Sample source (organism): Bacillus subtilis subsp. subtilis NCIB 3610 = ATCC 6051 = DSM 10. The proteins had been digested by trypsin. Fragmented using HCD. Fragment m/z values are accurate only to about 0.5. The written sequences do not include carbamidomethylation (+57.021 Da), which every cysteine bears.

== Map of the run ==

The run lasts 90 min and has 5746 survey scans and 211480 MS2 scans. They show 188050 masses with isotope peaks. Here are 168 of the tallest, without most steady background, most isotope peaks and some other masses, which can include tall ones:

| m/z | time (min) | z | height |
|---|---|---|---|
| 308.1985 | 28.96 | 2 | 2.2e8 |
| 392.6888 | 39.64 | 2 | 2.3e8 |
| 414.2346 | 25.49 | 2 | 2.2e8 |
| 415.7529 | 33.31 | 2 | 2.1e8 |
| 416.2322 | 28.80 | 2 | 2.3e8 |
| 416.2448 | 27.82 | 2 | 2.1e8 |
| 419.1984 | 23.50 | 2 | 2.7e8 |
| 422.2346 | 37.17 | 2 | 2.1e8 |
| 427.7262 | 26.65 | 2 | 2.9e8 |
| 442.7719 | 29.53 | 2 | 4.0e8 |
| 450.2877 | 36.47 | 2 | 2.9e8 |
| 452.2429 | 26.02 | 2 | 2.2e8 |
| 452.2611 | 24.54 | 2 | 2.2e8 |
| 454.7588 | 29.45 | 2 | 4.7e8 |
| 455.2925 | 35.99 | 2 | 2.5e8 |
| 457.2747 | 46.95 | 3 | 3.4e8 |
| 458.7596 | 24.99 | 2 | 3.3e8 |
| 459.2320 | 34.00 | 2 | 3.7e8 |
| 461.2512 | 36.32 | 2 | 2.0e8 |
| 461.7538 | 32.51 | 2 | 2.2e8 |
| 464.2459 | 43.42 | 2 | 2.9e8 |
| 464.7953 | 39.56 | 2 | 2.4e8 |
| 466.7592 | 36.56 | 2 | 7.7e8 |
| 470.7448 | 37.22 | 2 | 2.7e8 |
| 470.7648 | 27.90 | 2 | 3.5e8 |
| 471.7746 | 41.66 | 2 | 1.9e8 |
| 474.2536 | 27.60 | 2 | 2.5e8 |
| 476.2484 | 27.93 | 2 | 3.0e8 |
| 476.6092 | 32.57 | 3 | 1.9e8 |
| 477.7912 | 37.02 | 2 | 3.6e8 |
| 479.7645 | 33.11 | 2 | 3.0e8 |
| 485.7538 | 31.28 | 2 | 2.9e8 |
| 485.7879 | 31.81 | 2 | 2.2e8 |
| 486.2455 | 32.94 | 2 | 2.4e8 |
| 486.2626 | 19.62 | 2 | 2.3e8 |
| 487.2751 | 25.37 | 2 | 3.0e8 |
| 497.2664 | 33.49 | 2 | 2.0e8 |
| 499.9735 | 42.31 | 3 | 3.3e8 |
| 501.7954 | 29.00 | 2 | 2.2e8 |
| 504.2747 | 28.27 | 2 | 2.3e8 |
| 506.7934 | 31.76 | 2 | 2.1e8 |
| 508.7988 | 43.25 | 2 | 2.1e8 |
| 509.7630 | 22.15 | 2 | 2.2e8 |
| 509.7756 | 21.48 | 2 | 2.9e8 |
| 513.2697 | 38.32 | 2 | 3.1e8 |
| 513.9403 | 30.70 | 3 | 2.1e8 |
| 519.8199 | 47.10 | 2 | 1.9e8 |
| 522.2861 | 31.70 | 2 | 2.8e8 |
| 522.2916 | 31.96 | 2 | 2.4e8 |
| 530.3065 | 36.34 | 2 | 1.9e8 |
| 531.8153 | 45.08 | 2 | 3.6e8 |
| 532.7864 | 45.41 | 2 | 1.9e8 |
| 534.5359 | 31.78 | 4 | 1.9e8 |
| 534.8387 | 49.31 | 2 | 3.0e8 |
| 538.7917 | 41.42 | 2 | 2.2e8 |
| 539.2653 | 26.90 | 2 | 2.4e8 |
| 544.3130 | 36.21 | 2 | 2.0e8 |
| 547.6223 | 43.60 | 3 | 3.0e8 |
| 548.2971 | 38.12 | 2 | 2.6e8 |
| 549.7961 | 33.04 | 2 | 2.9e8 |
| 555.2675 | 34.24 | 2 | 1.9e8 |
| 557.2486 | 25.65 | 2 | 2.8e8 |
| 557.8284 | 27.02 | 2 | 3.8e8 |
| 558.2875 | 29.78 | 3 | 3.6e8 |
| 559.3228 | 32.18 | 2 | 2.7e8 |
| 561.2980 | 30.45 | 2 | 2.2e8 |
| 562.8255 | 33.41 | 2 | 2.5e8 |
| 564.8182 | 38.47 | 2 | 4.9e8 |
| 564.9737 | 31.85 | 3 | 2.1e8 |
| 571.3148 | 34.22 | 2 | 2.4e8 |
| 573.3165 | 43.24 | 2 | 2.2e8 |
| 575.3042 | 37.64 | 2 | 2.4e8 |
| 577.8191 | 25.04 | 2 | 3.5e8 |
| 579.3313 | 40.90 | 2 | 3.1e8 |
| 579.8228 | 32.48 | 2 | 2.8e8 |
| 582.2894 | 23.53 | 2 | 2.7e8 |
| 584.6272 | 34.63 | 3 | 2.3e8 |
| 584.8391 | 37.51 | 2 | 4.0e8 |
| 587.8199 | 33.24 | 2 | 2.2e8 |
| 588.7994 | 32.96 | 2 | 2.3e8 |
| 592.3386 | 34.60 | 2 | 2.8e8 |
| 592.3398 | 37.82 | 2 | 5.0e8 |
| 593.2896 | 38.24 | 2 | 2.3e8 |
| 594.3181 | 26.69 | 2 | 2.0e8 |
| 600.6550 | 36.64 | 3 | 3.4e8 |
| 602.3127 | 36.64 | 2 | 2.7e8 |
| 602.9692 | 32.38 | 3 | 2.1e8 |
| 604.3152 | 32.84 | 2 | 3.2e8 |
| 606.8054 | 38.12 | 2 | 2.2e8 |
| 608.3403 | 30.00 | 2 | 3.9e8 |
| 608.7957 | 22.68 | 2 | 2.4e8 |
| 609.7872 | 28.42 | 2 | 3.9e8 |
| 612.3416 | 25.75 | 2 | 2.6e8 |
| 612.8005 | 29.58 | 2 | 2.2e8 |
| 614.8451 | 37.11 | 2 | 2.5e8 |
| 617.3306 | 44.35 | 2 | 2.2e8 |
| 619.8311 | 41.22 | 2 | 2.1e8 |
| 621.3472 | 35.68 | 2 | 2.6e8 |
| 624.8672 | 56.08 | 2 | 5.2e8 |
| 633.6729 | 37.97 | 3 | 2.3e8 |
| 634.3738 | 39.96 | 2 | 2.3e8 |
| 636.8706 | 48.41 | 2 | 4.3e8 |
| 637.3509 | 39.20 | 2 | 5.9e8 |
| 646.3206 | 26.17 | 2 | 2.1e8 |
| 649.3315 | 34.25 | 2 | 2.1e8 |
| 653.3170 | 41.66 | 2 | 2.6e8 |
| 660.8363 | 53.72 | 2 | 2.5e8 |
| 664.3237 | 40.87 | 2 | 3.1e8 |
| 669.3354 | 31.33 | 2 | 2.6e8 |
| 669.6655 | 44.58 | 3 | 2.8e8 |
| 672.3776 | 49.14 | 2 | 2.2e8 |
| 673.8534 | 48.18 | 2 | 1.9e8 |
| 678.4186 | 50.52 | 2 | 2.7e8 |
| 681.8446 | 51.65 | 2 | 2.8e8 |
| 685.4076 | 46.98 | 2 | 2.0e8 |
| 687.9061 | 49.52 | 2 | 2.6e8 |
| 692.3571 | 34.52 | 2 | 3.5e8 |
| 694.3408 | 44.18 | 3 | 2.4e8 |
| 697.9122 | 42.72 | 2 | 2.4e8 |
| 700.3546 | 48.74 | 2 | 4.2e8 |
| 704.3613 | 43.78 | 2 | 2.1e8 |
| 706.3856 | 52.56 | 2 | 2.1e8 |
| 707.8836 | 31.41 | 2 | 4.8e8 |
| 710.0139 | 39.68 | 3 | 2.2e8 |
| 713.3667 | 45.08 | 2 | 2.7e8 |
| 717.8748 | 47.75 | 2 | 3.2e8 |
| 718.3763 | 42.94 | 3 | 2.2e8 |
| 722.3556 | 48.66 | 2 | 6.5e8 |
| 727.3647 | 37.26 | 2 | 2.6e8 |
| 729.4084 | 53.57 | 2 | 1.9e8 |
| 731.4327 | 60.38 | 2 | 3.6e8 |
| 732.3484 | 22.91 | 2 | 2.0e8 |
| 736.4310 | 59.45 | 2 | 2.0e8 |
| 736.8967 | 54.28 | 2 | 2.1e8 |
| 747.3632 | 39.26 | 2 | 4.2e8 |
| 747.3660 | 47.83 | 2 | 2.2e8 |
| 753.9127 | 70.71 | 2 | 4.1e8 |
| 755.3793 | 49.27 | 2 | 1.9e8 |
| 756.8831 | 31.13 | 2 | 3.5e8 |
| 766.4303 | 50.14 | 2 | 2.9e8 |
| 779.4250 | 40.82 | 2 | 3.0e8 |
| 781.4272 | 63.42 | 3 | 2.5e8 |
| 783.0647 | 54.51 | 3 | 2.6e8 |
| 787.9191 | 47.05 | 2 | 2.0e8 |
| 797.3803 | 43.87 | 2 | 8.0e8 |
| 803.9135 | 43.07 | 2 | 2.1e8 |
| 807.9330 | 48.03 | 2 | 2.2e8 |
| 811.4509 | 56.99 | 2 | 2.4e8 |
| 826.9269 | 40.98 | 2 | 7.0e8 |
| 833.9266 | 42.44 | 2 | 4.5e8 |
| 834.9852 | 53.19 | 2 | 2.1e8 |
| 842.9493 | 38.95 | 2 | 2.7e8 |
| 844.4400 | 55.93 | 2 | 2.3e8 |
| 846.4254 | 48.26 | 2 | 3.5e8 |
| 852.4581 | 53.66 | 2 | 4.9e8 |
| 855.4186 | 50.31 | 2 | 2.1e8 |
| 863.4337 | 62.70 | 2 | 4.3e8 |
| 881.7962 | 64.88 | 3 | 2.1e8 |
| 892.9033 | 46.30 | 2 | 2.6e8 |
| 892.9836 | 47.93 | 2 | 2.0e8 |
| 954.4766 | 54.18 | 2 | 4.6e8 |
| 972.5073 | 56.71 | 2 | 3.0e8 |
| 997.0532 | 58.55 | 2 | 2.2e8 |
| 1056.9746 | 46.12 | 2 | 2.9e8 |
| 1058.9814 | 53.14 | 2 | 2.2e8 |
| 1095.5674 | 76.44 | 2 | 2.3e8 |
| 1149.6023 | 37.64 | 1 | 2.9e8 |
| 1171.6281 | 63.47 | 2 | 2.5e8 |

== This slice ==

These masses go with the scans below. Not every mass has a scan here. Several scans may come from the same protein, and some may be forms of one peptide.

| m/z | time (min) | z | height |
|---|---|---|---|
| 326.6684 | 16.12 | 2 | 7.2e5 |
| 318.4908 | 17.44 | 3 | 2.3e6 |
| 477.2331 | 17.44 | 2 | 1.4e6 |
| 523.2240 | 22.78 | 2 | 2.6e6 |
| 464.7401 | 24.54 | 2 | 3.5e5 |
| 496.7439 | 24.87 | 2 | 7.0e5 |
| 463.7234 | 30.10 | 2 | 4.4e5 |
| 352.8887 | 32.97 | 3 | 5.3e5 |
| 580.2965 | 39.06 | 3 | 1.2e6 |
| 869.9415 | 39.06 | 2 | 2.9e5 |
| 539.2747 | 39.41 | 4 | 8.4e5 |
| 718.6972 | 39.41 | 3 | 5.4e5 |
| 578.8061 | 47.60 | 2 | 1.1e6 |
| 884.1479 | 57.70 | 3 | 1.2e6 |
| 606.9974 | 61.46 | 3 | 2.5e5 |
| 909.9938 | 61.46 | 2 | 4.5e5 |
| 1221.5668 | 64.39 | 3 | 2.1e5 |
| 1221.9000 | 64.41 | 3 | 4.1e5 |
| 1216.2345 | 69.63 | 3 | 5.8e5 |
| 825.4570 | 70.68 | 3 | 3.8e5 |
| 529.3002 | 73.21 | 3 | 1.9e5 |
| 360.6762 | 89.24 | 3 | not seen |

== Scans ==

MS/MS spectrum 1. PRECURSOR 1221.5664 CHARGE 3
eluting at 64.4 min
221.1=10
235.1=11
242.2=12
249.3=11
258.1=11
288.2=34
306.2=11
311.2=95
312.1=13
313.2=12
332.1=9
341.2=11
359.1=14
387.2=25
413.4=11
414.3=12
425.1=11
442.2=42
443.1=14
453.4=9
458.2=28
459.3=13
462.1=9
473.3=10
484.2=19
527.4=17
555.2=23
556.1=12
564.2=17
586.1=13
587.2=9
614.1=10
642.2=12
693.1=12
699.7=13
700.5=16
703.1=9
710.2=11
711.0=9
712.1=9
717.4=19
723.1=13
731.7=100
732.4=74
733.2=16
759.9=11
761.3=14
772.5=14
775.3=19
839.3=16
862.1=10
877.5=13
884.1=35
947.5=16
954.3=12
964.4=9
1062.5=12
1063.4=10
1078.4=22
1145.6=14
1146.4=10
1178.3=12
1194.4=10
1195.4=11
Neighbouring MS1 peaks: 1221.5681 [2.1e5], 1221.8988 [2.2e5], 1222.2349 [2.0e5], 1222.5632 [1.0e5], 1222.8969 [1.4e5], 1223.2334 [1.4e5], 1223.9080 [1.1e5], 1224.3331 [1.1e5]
Explained peaks:
288.2	y2
387.2	y3
458.2	y4
717.4	y6
947.5	y8
1062.5	y9
731.7	y13^2
306.2	b3
710.2	b6
839.3	b7
954.3	b8
564.2	b5-18
1194.4	b10-18
1195.4	b10-17
221.1	a2
884.1	b15^2 or y16-17^2
1063.4	y9 iso1
Peptide: TFGFEQEDEELPVNMISFSPGVM(ox)DTEMQAVIR
Confidence: 0.90
Runners-up: none in contention
Protein: Benzil reductase ((S)-benzoin forming) (yueD, O32099)

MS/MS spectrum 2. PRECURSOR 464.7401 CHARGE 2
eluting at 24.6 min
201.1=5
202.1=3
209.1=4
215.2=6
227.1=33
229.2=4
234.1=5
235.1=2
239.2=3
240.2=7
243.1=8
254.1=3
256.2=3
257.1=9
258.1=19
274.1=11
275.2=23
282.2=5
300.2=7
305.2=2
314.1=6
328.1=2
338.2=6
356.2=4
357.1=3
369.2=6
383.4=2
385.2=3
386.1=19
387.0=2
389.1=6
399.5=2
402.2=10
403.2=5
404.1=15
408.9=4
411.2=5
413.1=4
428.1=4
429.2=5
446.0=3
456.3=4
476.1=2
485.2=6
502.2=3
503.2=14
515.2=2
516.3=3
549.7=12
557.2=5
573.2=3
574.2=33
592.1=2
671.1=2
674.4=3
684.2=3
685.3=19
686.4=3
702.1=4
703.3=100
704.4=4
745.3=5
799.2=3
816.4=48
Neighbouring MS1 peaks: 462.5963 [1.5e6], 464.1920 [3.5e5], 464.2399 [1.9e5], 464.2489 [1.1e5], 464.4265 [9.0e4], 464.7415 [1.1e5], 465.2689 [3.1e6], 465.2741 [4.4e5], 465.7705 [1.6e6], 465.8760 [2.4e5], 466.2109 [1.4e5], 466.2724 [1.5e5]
Explained peaks:
274.1	y2
389.1	y3
502.2	y4
573.2	y5
227.1	b2
356.2	b3
257.1	y2-17
485.2	y4-17
685.3	y6-17
209.1	b2-18
338.2	b3-18
328.1	a3
686.4	y6-17 iso1
Peptide: EPEAIDVR
Confidence: 0.99
Runners-up: none in contention
Protein: 3'-5' exonuclease DinG (dinG, P54394)

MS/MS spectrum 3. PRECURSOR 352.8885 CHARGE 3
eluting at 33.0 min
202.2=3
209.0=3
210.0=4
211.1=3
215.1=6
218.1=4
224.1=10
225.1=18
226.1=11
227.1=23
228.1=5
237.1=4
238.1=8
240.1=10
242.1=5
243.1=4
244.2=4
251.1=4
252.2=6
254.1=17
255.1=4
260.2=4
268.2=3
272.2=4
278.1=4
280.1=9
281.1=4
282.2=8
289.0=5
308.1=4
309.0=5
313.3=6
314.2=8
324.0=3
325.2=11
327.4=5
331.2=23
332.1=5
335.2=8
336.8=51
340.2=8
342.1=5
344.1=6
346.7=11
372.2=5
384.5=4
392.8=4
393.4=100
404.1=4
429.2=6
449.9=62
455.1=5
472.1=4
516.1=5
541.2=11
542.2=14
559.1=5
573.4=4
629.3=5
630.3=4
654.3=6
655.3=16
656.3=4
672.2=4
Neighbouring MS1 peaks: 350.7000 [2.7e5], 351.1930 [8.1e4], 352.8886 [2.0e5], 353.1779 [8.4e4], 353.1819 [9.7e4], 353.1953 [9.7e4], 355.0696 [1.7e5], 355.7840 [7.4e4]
Explained peaks:
331.2	y2
280.1	y4^2
336.8	y5^2
225.1	y5^3
393.4	y6^2
449.9	y7^2
272.2	b3
314.2	y2-17
254.1	b3-18
Peptide: GTIIILDRR
Confidence: 0.99
Runners-up: none in contention
Protein: 3'-5' exonuclease DinG (dinG, P54394)

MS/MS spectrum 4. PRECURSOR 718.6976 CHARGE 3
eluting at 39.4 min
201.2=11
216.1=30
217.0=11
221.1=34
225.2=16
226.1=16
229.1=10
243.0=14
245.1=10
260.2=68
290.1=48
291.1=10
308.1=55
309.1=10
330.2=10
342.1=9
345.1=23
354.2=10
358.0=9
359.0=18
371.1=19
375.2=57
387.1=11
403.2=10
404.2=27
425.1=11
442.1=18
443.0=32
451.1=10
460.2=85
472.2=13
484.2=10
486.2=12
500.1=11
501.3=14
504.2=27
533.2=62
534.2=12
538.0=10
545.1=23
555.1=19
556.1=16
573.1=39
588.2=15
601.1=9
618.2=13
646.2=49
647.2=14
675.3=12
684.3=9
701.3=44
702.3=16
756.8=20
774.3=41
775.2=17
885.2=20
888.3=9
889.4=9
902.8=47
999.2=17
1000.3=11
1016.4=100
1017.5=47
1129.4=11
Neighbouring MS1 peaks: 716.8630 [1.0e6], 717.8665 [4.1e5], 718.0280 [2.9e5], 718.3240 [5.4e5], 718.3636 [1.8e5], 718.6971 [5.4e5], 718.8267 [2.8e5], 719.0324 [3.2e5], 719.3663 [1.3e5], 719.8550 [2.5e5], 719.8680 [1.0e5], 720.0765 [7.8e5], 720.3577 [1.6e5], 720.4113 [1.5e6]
Explained peaks: -
Peptide: none found

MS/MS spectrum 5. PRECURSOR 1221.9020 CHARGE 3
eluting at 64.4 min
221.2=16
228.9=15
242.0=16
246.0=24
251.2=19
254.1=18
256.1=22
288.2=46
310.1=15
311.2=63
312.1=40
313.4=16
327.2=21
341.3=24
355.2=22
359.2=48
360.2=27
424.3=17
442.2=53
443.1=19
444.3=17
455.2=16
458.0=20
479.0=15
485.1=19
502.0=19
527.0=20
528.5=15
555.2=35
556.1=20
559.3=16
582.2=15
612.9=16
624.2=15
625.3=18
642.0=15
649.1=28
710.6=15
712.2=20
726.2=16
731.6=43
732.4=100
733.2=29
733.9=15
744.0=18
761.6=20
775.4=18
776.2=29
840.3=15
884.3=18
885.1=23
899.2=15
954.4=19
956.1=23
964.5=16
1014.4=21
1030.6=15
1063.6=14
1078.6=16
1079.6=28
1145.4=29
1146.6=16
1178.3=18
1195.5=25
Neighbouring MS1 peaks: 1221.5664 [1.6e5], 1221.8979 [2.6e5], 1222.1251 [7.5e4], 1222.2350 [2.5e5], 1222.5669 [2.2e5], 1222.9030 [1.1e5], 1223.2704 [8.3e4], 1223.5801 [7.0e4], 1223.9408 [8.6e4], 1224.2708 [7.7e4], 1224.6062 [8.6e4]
Explained peaks: -
Peptide: unknown

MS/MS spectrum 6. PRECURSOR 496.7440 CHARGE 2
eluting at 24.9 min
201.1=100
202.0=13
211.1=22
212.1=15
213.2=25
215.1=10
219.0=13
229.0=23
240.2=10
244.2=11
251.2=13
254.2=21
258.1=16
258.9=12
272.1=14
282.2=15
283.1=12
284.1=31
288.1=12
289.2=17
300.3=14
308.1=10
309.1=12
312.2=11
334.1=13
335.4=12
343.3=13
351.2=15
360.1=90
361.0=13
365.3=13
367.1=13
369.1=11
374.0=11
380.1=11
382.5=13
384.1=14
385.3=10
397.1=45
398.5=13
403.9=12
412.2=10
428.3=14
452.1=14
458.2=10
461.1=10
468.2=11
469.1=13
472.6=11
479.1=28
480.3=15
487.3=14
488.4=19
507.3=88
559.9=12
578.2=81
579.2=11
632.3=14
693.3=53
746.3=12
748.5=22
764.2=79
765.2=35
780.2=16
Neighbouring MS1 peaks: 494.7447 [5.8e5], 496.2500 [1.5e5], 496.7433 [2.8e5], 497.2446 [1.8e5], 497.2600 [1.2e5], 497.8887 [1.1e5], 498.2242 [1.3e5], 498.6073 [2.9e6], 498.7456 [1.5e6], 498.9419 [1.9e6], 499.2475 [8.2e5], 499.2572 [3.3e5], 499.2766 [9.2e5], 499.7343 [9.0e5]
Explained peaks:
289.2	y2
360.1	y3
507.3	y4
578.2	y5
693.3	y6
764.2	y7
229.0	b2
300.3	b3
211.1	b2-18
282.2	b3-18
397.1	b4-18
468.2	b5-18
201.1	a2
272.1	a3 or y2-17
361.0	y3 iso1
579.2	y5 iso1
765.2	y7 iso1
Peptide: EVADAFANR
Confidence: 0.99
Runners-up: none in contention
Protein: 3'-5' exonuclease DinG (dinG, P54394)

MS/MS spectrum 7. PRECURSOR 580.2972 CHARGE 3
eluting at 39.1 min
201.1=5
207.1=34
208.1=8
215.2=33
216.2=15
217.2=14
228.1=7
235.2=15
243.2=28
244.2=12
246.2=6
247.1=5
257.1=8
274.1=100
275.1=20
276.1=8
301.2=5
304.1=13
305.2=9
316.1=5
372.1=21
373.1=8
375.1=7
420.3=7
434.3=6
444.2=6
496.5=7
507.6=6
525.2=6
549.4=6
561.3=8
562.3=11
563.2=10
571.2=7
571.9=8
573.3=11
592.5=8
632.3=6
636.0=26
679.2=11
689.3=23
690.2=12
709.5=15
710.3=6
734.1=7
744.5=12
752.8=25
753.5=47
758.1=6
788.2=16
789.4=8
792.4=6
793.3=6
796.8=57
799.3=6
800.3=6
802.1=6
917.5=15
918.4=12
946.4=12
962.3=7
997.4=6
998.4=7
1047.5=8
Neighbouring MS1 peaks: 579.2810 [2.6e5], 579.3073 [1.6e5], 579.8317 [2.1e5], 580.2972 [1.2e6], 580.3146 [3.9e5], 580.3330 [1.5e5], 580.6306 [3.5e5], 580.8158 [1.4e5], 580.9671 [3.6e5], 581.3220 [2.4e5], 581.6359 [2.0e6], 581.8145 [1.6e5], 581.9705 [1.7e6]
Explained peaks:
274.1	y2
573.3	y5
799.3	y7
592.5	y10^2
636.0	y11^2
709.5	y12^2
752.8	y13^2
796.8	y14^2
235.2	b2
257.1	y2-17
372.1	y3-17
304.1	b3-18
207.1	a2
Peptide: FSSFSVREPEAIDVR
Confidence: 0.99
Runners-up: none in contention
Protein: 3'-5' exonuclease DinG (dinG, P54394)

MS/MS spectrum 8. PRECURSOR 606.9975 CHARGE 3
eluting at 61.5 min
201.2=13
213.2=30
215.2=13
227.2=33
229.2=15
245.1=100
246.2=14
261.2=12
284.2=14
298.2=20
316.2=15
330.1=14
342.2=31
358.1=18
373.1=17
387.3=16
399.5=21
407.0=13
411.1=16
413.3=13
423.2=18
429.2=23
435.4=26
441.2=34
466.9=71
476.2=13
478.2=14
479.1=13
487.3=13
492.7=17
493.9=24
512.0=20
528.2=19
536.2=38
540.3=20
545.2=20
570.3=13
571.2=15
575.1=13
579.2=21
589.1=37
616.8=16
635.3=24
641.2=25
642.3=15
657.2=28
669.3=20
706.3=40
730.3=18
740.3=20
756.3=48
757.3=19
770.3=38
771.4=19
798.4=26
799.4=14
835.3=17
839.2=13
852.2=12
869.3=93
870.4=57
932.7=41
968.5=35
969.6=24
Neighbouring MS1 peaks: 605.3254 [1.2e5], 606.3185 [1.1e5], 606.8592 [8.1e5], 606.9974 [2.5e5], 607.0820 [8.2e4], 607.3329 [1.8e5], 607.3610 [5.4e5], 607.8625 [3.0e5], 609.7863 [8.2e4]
Explained peaks:
423.2	y3
536.2	y4
635.3	y5
706.3	y6
835.3	y7
932.7	y8
466.9	y8^2
487.3	b4
492.7	b9^2
570.3	b5-18
571.2	b5-17
669.3	b6-18
756.3	b7-18
435.4	b8-18^2
757.3	b7-18 iso1
Peptide: NPFQTVSLPEAVLTFR
Confidence: 0.99
Runners-up: none in contention
Protein: 3'-5' exonuclease DinG (dinG, P54394)

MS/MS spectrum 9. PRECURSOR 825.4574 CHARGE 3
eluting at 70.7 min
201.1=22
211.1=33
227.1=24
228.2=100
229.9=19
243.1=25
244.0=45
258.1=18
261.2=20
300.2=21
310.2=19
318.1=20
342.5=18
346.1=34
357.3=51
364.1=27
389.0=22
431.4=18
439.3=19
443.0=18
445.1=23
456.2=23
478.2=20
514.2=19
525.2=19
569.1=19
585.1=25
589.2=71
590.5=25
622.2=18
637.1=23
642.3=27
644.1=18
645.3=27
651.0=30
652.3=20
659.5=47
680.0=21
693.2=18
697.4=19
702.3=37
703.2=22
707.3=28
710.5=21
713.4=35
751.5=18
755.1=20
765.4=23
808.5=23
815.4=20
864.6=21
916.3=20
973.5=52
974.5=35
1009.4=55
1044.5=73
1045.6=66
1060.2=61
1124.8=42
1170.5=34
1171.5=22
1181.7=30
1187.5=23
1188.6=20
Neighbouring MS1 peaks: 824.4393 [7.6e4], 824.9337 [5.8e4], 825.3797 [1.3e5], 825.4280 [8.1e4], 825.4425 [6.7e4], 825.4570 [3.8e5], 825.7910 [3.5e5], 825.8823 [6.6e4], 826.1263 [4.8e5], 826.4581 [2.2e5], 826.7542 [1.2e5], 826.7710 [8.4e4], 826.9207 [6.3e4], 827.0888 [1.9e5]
Explained peaks:
589.2	y5
702.3	y6
815.4	y7
973.5	y9
1044.5	y10
710.5	y13^2
1009.4	y19^2
228.2	b2
1170.5	b11
659.5	b12^2
751.5	b14^2
258.1	y2-18 or b5^2
703.2	y6 iso1
974.5	y9 iso1
1171.5	b11 iso1
Peptide: LNETGSLRSPDFIAGTLLSLLEK
Confidence: 0.99
Runners-up: none in contention
Protein: Benzil reductase ((S)-benzoin forming) (yueD, O32099)

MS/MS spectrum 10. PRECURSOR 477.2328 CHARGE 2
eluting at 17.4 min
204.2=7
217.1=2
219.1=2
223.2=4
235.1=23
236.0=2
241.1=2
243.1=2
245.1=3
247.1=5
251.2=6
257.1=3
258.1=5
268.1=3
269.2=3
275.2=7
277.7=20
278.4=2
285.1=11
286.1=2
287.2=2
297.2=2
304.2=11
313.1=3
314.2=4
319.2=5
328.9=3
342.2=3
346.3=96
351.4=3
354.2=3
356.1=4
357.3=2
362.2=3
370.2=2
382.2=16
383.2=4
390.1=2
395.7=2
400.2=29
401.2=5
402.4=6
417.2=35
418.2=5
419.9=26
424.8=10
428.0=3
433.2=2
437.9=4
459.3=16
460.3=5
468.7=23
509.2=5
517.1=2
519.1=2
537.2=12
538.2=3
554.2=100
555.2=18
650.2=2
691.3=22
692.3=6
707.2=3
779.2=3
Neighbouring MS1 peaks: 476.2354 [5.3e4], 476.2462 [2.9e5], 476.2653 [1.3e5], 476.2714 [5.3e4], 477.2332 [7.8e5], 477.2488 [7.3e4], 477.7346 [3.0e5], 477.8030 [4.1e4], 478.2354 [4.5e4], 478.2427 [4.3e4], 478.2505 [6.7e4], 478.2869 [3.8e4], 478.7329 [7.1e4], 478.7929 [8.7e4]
Explained peaks:
304.2	y2
417.2	y3
554.2	y4
277.7	y4^2
691.3	y5
346.3	y5^2
419.9	y6^2
400.2	b3
537.2	b4
650.2	b5
779.2	b6
245.1	b2-18
382.2	b3-18
235.1	a2
509.2	a4
383.2	b3-18 iso1
401.2	b3 iso1
418.2	y3 iso1
538.2	b4 iso1
555.2	y4 iso1
692.3	y5 iso1
Peptide: DFHHIER
Confidence: 0.99
Runners-up: none in contention
Protein: Benzil reductase ((S)-benzoin forming) (yueD, O32099)

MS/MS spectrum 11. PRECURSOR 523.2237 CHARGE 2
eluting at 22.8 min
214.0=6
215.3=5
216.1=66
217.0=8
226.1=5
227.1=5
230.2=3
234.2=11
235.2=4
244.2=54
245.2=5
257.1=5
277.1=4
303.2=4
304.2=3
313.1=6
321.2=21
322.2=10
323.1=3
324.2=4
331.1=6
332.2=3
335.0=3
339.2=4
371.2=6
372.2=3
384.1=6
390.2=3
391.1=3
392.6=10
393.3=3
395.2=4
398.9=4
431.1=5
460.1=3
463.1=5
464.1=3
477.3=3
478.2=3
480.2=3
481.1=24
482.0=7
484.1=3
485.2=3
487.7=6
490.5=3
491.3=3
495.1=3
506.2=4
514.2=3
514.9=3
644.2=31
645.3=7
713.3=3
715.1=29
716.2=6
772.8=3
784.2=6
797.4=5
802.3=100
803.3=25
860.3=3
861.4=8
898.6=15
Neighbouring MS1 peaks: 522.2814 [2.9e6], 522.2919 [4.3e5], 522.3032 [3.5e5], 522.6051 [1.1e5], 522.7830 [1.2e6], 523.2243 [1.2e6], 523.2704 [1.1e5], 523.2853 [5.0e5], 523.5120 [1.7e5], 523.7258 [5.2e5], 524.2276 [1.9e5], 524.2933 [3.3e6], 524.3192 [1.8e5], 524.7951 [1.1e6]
Explained peaks:
234.2	y2
321.2	y3
481.1	y4
644.2	y5
715.1	y6
802.3	y7
244.2	b2
331.1	b3
463.1	y4-18
392.6	y7-18^2
226.1	b2-18
313.1	b3-18
384.1	b4-18
216.1	a2
482.0	y4 iso1
645.3	y5 iso1
716.2	y6 iso1
803.3	y7 iso1
Peptide: GWSAYCSSK
Confidence: 0.99
Runners-up: none in contention
Protein: Benzil reductase ((S)-benzoin forming) (yueD, O32099)

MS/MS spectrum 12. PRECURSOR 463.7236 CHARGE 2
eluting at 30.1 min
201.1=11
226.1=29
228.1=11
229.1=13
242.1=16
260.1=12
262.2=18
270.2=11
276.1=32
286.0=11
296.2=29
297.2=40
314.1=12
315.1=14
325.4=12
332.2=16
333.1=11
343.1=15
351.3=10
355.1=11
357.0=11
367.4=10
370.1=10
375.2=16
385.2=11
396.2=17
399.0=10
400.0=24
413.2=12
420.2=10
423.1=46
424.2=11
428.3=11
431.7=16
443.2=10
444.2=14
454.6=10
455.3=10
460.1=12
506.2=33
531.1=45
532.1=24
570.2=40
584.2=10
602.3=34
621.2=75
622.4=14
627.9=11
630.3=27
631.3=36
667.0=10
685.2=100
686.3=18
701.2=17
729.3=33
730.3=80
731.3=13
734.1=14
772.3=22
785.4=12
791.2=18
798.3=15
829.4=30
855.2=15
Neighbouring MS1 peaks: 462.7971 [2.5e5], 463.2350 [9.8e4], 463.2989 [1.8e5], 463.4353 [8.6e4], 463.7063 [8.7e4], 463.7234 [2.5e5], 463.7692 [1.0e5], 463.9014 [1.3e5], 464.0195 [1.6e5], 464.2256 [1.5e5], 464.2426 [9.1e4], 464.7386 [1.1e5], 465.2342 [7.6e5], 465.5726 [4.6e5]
Explained peaks:
276.1	y2
423.1	y3
570.2	y4
685.2	y5
798.3	y6
855.2	y7
428.3	y7^2
242.1	b3
357.0	b4
734.1	b7-18
454.6	parent-18^2
424.2	y3 iso1
686.3	y5 iso1
Peptide: AGLDM(ox)FTR
Confidence: 0.50
Runners-up: AGIDM(ox)FTR (0.50)
Protein: Benzil reductase ((S)-benzoin forming) (yueD, O32099)

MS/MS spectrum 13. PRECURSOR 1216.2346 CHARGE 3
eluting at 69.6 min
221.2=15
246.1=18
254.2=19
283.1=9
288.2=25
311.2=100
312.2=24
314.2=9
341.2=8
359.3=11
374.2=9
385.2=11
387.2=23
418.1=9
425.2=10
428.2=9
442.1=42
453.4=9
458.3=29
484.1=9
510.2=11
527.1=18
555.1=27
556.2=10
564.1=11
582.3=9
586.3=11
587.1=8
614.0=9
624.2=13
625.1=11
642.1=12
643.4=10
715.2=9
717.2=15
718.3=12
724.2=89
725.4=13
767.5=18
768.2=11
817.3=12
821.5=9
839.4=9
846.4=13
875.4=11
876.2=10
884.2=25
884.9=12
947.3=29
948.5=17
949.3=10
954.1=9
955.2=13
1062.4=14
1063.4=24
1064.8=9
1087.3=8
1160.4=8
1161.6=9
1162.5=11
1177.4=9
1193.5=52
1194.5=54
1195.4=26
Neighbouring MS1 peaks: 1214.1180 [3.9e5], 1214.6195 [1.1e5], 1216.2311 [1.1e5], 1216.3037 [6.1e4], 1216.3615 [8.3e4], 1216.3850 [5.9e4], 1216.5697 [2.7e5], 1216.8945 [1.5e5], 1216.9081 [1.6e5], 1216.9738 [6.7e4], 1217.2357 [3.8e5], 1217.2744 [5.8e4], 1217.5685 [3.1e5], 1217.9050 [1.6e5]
Against scan 1, this peptide measures about 16.00 Da lighter. The peaks in common include scan 1's b7, b8, y2, y3, y4, y6, y8 and y9. Moved by the same mass, divided by the ion's charge: that scan's y13^2 to 724.2.
Explained peaks:
288.2	y2
387.2	y3
458.3	y4
586.3	y5
717.2	y6
359.3	y6^2
846.4	y7
947.3	y8
1062.4	y9
1193.5	y10
724.2	y13^2
767.5	y14^2
1063.4	y19^2
1161.6	y21^2
582.3	b5
839.4	b7
954.1	b8
564.1	b5-18
1194.5	b10-18
948.5	y8 iso1
1195.4	b10-18 iso1
Peptide: TFGFEQEDEELPVNMISFSPGVMDTEMQAVIR
Confidence: 0.99
Runners-up: none in contention
Protein: Benzil reductase ((S)-benzoin forming) (yueD, O32099)

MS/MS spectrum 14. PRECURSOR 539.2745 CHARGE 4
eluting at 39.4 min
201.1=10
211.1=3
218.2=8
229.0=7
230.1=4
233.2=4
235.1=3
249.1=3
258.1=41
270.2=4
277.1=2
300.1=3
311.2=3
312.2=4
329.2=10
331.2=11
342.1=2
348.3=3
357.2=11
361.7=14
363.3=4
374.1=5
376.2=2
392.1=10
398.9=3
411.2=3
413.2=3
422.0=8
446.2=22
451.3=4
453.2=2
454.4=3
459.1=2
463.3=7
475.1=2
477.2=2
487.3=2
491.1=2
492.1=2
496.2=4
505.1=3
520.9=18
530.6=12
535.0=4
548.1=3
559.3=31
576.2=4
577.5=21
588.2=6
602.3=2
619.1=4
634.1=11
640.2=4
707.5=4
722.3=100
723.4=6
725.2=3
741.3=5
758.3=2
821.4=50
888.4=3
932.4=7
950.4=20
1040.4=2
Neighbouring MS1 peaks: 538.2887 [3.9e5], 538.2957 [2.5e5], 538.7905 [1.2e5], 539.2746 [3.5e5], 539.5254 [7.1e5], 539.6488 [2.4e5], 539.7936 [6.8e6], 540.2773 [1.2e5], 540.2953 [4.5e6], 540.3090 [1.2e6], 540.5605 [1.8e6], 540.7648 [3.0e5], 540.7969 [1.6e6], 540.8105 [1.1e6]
Explained peaks:
451.3	y3
588.2	y4
725.2	y5
1040.4	y8
520.9	y8^2
577.5	y9^2
634.1	y10^2
270.2	b2
496.2	b4
640.2	b6
741.3	b7
888.4	b8
Peptide: RLPESGTFIIDEAHHFER
Confidence: 0.99
Runners-up: none in contention
Protein: 3'-5' exonuclease DinG (dinG, P54394)

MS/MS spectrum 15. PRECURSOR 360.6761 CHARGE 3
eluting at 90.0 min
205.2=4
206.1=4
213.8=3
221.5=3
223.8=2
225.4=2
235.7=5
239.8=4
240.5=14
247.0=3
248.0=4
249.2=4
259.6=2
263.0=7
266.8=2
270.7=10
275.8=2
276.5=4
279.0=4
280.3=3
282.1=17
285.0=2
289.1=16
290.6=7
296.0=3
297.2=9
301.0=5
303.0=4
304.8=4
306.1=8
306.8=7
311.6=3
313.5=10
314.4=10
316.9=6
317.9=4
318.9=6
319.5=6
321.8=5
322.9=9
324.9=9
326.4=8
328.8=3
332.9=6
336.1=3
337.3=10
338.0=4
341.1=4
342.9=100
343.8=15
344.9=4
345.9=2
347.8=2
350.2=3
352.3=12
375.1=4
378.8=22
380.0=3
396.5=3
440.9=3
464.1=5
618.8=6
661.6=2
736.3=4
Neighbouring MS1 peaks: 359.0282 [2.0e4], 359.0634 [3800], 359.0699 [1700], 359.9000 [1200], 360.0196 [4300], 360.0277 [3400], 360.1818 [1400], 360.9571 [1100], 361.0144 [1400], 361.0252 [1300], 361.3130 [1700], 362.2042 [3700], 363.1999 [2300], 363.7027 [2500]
Explained peaks: -
Peptide: unidentified

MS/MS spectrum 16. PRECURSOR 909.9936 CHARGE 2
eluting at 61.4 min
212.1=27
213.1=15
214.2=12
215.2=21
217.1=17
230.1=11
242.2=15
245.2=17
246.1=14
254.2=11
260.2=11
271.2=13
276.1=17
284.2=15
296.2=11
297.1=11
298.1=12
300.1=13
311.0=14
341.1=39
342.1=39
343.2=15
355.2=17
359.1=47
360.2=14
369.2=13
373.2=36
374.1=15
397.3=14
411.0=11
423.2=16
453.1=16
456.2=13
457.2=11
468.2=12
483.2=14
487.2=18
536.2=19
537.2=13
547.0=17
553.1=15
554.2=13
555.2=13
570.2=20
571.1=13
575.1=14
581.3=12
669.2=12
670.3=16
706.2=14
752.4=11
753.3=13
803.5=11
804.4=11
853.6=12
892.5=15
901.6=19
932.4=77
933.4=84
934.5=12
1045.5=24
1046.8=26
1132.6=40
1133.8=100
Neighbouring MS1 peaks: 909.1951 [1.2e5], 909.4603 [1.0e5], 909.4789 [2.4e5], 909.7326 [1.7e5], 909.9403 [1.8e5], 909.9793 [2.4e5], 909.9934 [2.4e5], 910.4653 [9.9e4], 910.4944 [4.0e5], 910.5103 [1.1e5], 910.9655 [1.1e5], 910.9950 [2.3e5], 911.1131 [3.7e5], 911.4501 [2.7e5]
Same neutral mass as scan 8, in a different charge state and at about the same time. The peaks in common include that scan's b4, y3, y4 and y8.
Explained peaks:
423.2	y3
536.2	y4
932.4	y8
1045.5	y9
1132.6	y10
804.4	y14^2
212.1	b2
359.1	b3
487.2	b4
341.1	b3-18
342.1	b3-17
570.2	b5-18
669.2	b6-18
670.3	b6-17
360.2	b3 iso1
Peptide: NPFQTVSLPEAVLTFR
Confidence: 0.99
Runners-up: none in contention
Protein: 3'-5' exonuclease DinG (dinG, P54394)

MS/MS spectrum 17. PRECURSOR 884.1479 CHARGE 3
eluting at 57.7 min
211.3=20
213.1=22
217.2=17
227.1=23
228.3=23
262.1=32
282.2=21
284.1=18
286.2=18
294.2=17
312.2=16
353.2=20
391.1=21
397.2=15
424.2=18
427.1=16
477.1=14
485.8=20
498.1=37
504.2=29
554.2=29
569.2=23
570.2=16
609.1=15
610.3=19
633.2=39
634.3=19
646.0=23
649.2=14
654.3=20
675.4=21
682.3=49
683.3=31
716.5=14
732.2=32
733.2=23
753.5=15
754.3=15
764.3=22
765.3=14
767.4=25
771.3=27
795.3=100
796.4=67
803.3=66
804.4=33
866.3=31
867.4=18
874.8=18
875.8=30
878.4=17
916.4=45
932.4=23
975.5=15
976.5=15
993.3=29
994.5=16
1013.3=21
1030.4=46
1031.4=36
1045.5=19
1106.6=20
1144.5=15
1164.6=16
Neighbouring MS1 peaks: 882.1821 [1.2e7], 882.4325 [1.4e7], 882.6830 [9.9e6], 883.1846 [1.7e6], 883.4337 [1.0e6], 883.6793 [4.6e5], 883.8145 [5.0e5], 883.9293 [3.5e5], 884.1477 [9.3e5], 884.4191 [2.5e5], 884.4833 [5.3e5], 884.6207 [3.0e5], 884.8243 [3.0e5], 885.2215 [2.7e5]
Explained peaks: -
Peptide: none found

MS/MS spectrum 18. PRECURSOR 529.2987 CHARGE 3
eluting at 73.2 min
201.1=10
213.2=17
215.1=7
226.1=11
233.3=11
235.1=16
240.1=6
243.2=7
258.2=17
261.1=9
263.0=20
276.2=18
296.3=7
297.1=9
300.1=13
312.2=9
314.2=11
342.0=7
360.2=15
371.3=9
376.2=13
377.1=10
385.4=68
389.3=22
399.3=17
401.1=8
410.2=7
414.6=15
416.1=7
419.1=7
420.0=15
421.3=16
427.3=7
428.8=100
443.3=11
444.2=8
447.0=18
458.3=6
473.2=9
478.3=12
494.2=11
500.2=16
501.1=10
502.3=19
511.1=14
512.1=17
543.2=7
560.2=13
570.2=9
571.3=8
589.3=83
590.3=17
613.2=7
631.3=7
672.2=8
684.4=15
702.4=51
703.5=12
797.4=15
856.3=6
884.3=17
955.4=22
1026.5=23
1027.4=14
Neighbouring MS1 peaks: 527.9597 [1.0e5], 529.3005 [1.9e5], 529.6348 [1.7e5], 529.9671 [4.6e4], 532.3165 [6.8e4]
Explained peaks:
276.2	y2
389.3	y3
502.3	y4
589.3	y5
702.4	y6
955.4	y9
478.3	y9^2
1026.5	y10
570.2	y11^2
300.1	b3
447.0	b4
560.2	b5
631.3	b6
884.3	b9
258.2	y2-18
684.4	y6-18
613.2	b6-18
419.1	a4
590.3	y5 iso1
703.5	y6 iso1
1027.4	y10 iso1
Peptide: SPDFIAGT(-h2o)LLSLLEK
Confidence: 0.70
Runners-up: none in contention
Protein: Benzil reductase ((S)-benzoin forming) (yueD, O32099), if the peptide is right

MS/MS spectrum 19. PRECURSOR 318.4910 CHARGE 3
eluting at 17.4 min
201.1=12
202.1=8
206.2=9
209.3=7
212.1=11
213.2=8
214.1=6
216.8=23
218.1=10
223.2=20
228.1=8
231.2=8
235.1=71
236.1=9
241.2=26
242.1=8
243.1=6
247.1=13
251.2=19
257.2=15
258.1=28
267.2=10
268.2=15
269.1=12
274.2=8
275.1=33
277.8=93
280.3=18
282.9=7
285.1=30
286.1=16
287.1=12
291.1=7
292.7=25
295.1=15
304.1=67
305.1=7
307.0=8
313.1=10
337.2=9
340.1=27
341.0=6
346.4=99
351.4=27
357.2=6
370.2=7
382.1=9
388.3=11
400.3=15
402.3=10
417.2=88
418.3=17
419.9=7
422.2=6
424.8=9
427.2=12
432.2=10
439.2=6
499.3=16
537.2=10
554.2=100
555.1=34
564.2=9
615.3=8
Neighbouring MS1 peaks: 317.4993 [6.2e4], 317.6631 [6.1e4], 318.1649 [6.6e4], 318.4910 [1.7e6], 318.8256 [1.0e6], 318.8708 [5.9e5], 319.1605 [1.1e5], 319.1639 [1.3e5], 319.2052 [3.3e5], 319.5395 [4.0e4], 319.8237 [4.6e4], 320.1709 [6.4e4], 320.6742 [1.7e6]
The same neutral mass as scan 10, at another charge and at about the same time. Recurring here: scan 10's b4, y2, y3, y4, y4^2, y5^2 and y6^2.
Explained peaks:
304.1	y2
417.2	y3
209.3	y3^2
554.2	y4
277.8	y4^2
346.4	y5^2
419.9	y6^2
537.2	b4
235.1	a2
400.3	b3 or y3-17
418.3	y3 iso1
555.1	y4 iso1
Peptide: DFHHIER
Confidence: 0.99
Runners-up: none in contention
Protein: Benzil reductase ((S)-benzoin forming) (yueD, O32099)

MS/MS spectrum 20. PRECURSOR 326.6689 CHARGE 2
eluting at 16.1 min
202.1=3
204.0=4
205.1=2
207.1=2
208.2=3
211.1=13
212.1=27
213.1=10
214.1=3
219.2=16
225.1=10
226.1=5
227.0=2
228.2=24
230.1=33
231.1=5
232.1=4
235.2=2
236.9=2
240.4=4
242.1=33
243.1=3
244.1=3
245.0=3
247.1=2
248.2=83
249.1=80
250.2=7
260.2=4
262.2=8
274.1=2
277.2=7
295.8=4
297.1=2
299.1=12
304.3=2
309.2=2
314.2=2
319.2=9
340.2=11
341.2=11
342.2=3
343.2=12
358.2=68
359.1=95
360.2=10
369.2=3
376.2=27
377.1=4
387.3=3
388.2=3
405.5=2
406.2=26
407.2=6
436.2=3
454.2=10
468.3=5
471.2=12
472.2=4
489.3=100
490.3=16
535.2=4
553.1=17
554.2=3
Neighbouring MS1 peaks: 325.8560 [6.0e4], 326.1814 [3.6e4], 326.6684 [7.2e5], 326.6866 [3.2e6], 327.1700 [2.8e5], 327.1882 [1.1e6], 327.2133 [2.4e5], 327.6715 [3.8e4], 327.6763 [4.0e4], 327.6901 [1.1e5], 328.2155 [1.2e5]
Explained peaks: -
Peptide: no peptide assigned

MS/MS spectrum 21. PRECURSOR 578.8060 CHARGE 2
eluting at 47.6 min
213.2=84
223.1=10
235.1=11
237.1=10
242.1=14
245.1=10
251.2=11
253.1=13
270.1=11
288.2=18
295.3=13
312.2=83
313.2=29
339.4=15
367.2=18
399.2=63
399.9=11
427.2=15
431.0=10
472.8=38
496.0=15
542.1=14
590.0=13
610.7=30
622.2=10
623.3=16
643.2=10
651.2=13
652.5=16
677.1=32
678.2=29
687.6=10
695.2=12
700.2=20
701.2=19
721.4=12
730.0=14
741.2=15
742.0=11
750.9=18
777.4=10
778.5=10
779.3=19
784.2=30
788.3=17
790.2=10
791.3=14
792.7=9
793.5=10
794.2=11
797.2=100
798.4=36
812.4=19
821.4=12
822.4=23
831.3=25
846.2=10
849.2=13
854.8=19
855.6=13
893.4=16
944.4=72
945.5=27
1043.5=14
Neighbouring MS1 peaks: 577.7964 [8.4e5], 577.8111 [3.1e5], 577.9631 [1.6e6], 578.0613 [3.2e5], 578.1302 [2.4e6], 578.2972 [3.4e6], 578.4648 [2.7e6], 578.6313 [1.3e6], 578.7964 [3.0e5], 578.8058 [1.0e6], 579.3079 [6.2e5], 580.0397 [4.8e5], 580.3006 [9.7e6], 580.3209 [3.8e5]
Explained peaks:
367.2	y3
643.2	y5
700.2	y6
797.2	y7
399.2	y7^2
944.4	y8
472.8	y8^2
1043.5	y9
213.2	b2
798.4	y7 iso1
945.5	y8 iso1
Peptide: IVFPGFEGYK
Confidence: 0.99
Runners-up: none in contention
Protein: 3'-5' exonuclease DinG (dinG, P54394)

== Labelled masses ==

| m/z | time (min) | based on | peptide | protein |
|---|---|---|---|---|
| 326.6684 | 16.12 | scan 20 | unknown | - |
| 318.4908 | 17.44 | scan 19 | DFHHIER | yueD |
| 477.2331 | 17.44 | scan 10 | DFHHIER | yueD |
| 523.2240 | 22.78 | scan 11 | GWSAYCSSK | yueD |
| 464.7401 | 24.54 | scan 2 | EPEAIDVR | dinG |
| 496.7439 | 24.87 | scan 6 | EVADAFANR | dinG |
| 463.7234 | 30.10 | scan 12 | AGLDM(ox)FTR (I or L uncertain) | yueD |
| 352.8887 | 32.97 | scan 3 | GTIIILDRR | dinG |
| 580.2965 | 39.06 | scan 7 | FSSFSVREPEAIDVR | dinG |
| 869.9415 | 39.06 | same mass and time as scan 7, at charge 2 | FSSFSVREPEAIDVR | dinG |
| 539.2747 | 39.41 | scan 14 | RLPESGTFIIDEAHHFER | dinG |
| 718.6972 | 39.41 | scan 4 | unknown | - |
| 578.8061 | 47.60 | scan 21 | IVFPGFEGYK | dinG |
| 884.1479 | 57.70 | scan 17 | unknown | - |
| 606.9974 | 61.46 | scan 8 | NPFQTVSLPEAVLTFR | dinG |
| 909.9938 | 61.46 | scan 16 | NPFQTVSLPEAVLTFR | dinG |
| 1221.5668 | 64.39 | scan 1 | TFGFEQEDEELPVNMISFSPGVM(ox)DTEMQAVIR | yueD |
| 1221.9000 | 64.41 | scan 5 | unknown | - |
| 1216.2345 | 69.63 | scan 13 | TFGFEQEDEELPVNMISFSPGVMDTEMQAVIR | yueD |
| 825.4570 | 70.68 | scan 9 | LNETGSLRSPDFIAGTLLSLLEK | yueD |
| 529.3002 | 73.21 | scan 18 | SPDFIAGT(-h2o)LLSLLEK (uncertain) | yueD, if the peptide is right |
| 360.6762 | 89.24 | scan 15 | unknown | - |

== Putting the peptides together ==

- Scans 1, 9, 10, 11, 12, 13 and 19: 5 peptides of Benzil reductase ((S)-benzoin forming) (yueD, O32099). These scans cover residues 143-191, 197-203 and 207-229 of its 243 residues. Scan 18 may belong here too.
- Scans 2, 3, 6, 7, 8, 14, 16 and 21: 7 peptides of 3'-5' exonuclease DinG (dinG, P54394). These scans cover residues 125-134, 214-228, 269-277, 452-469, 858-873 and 887-895 of its 931 residues.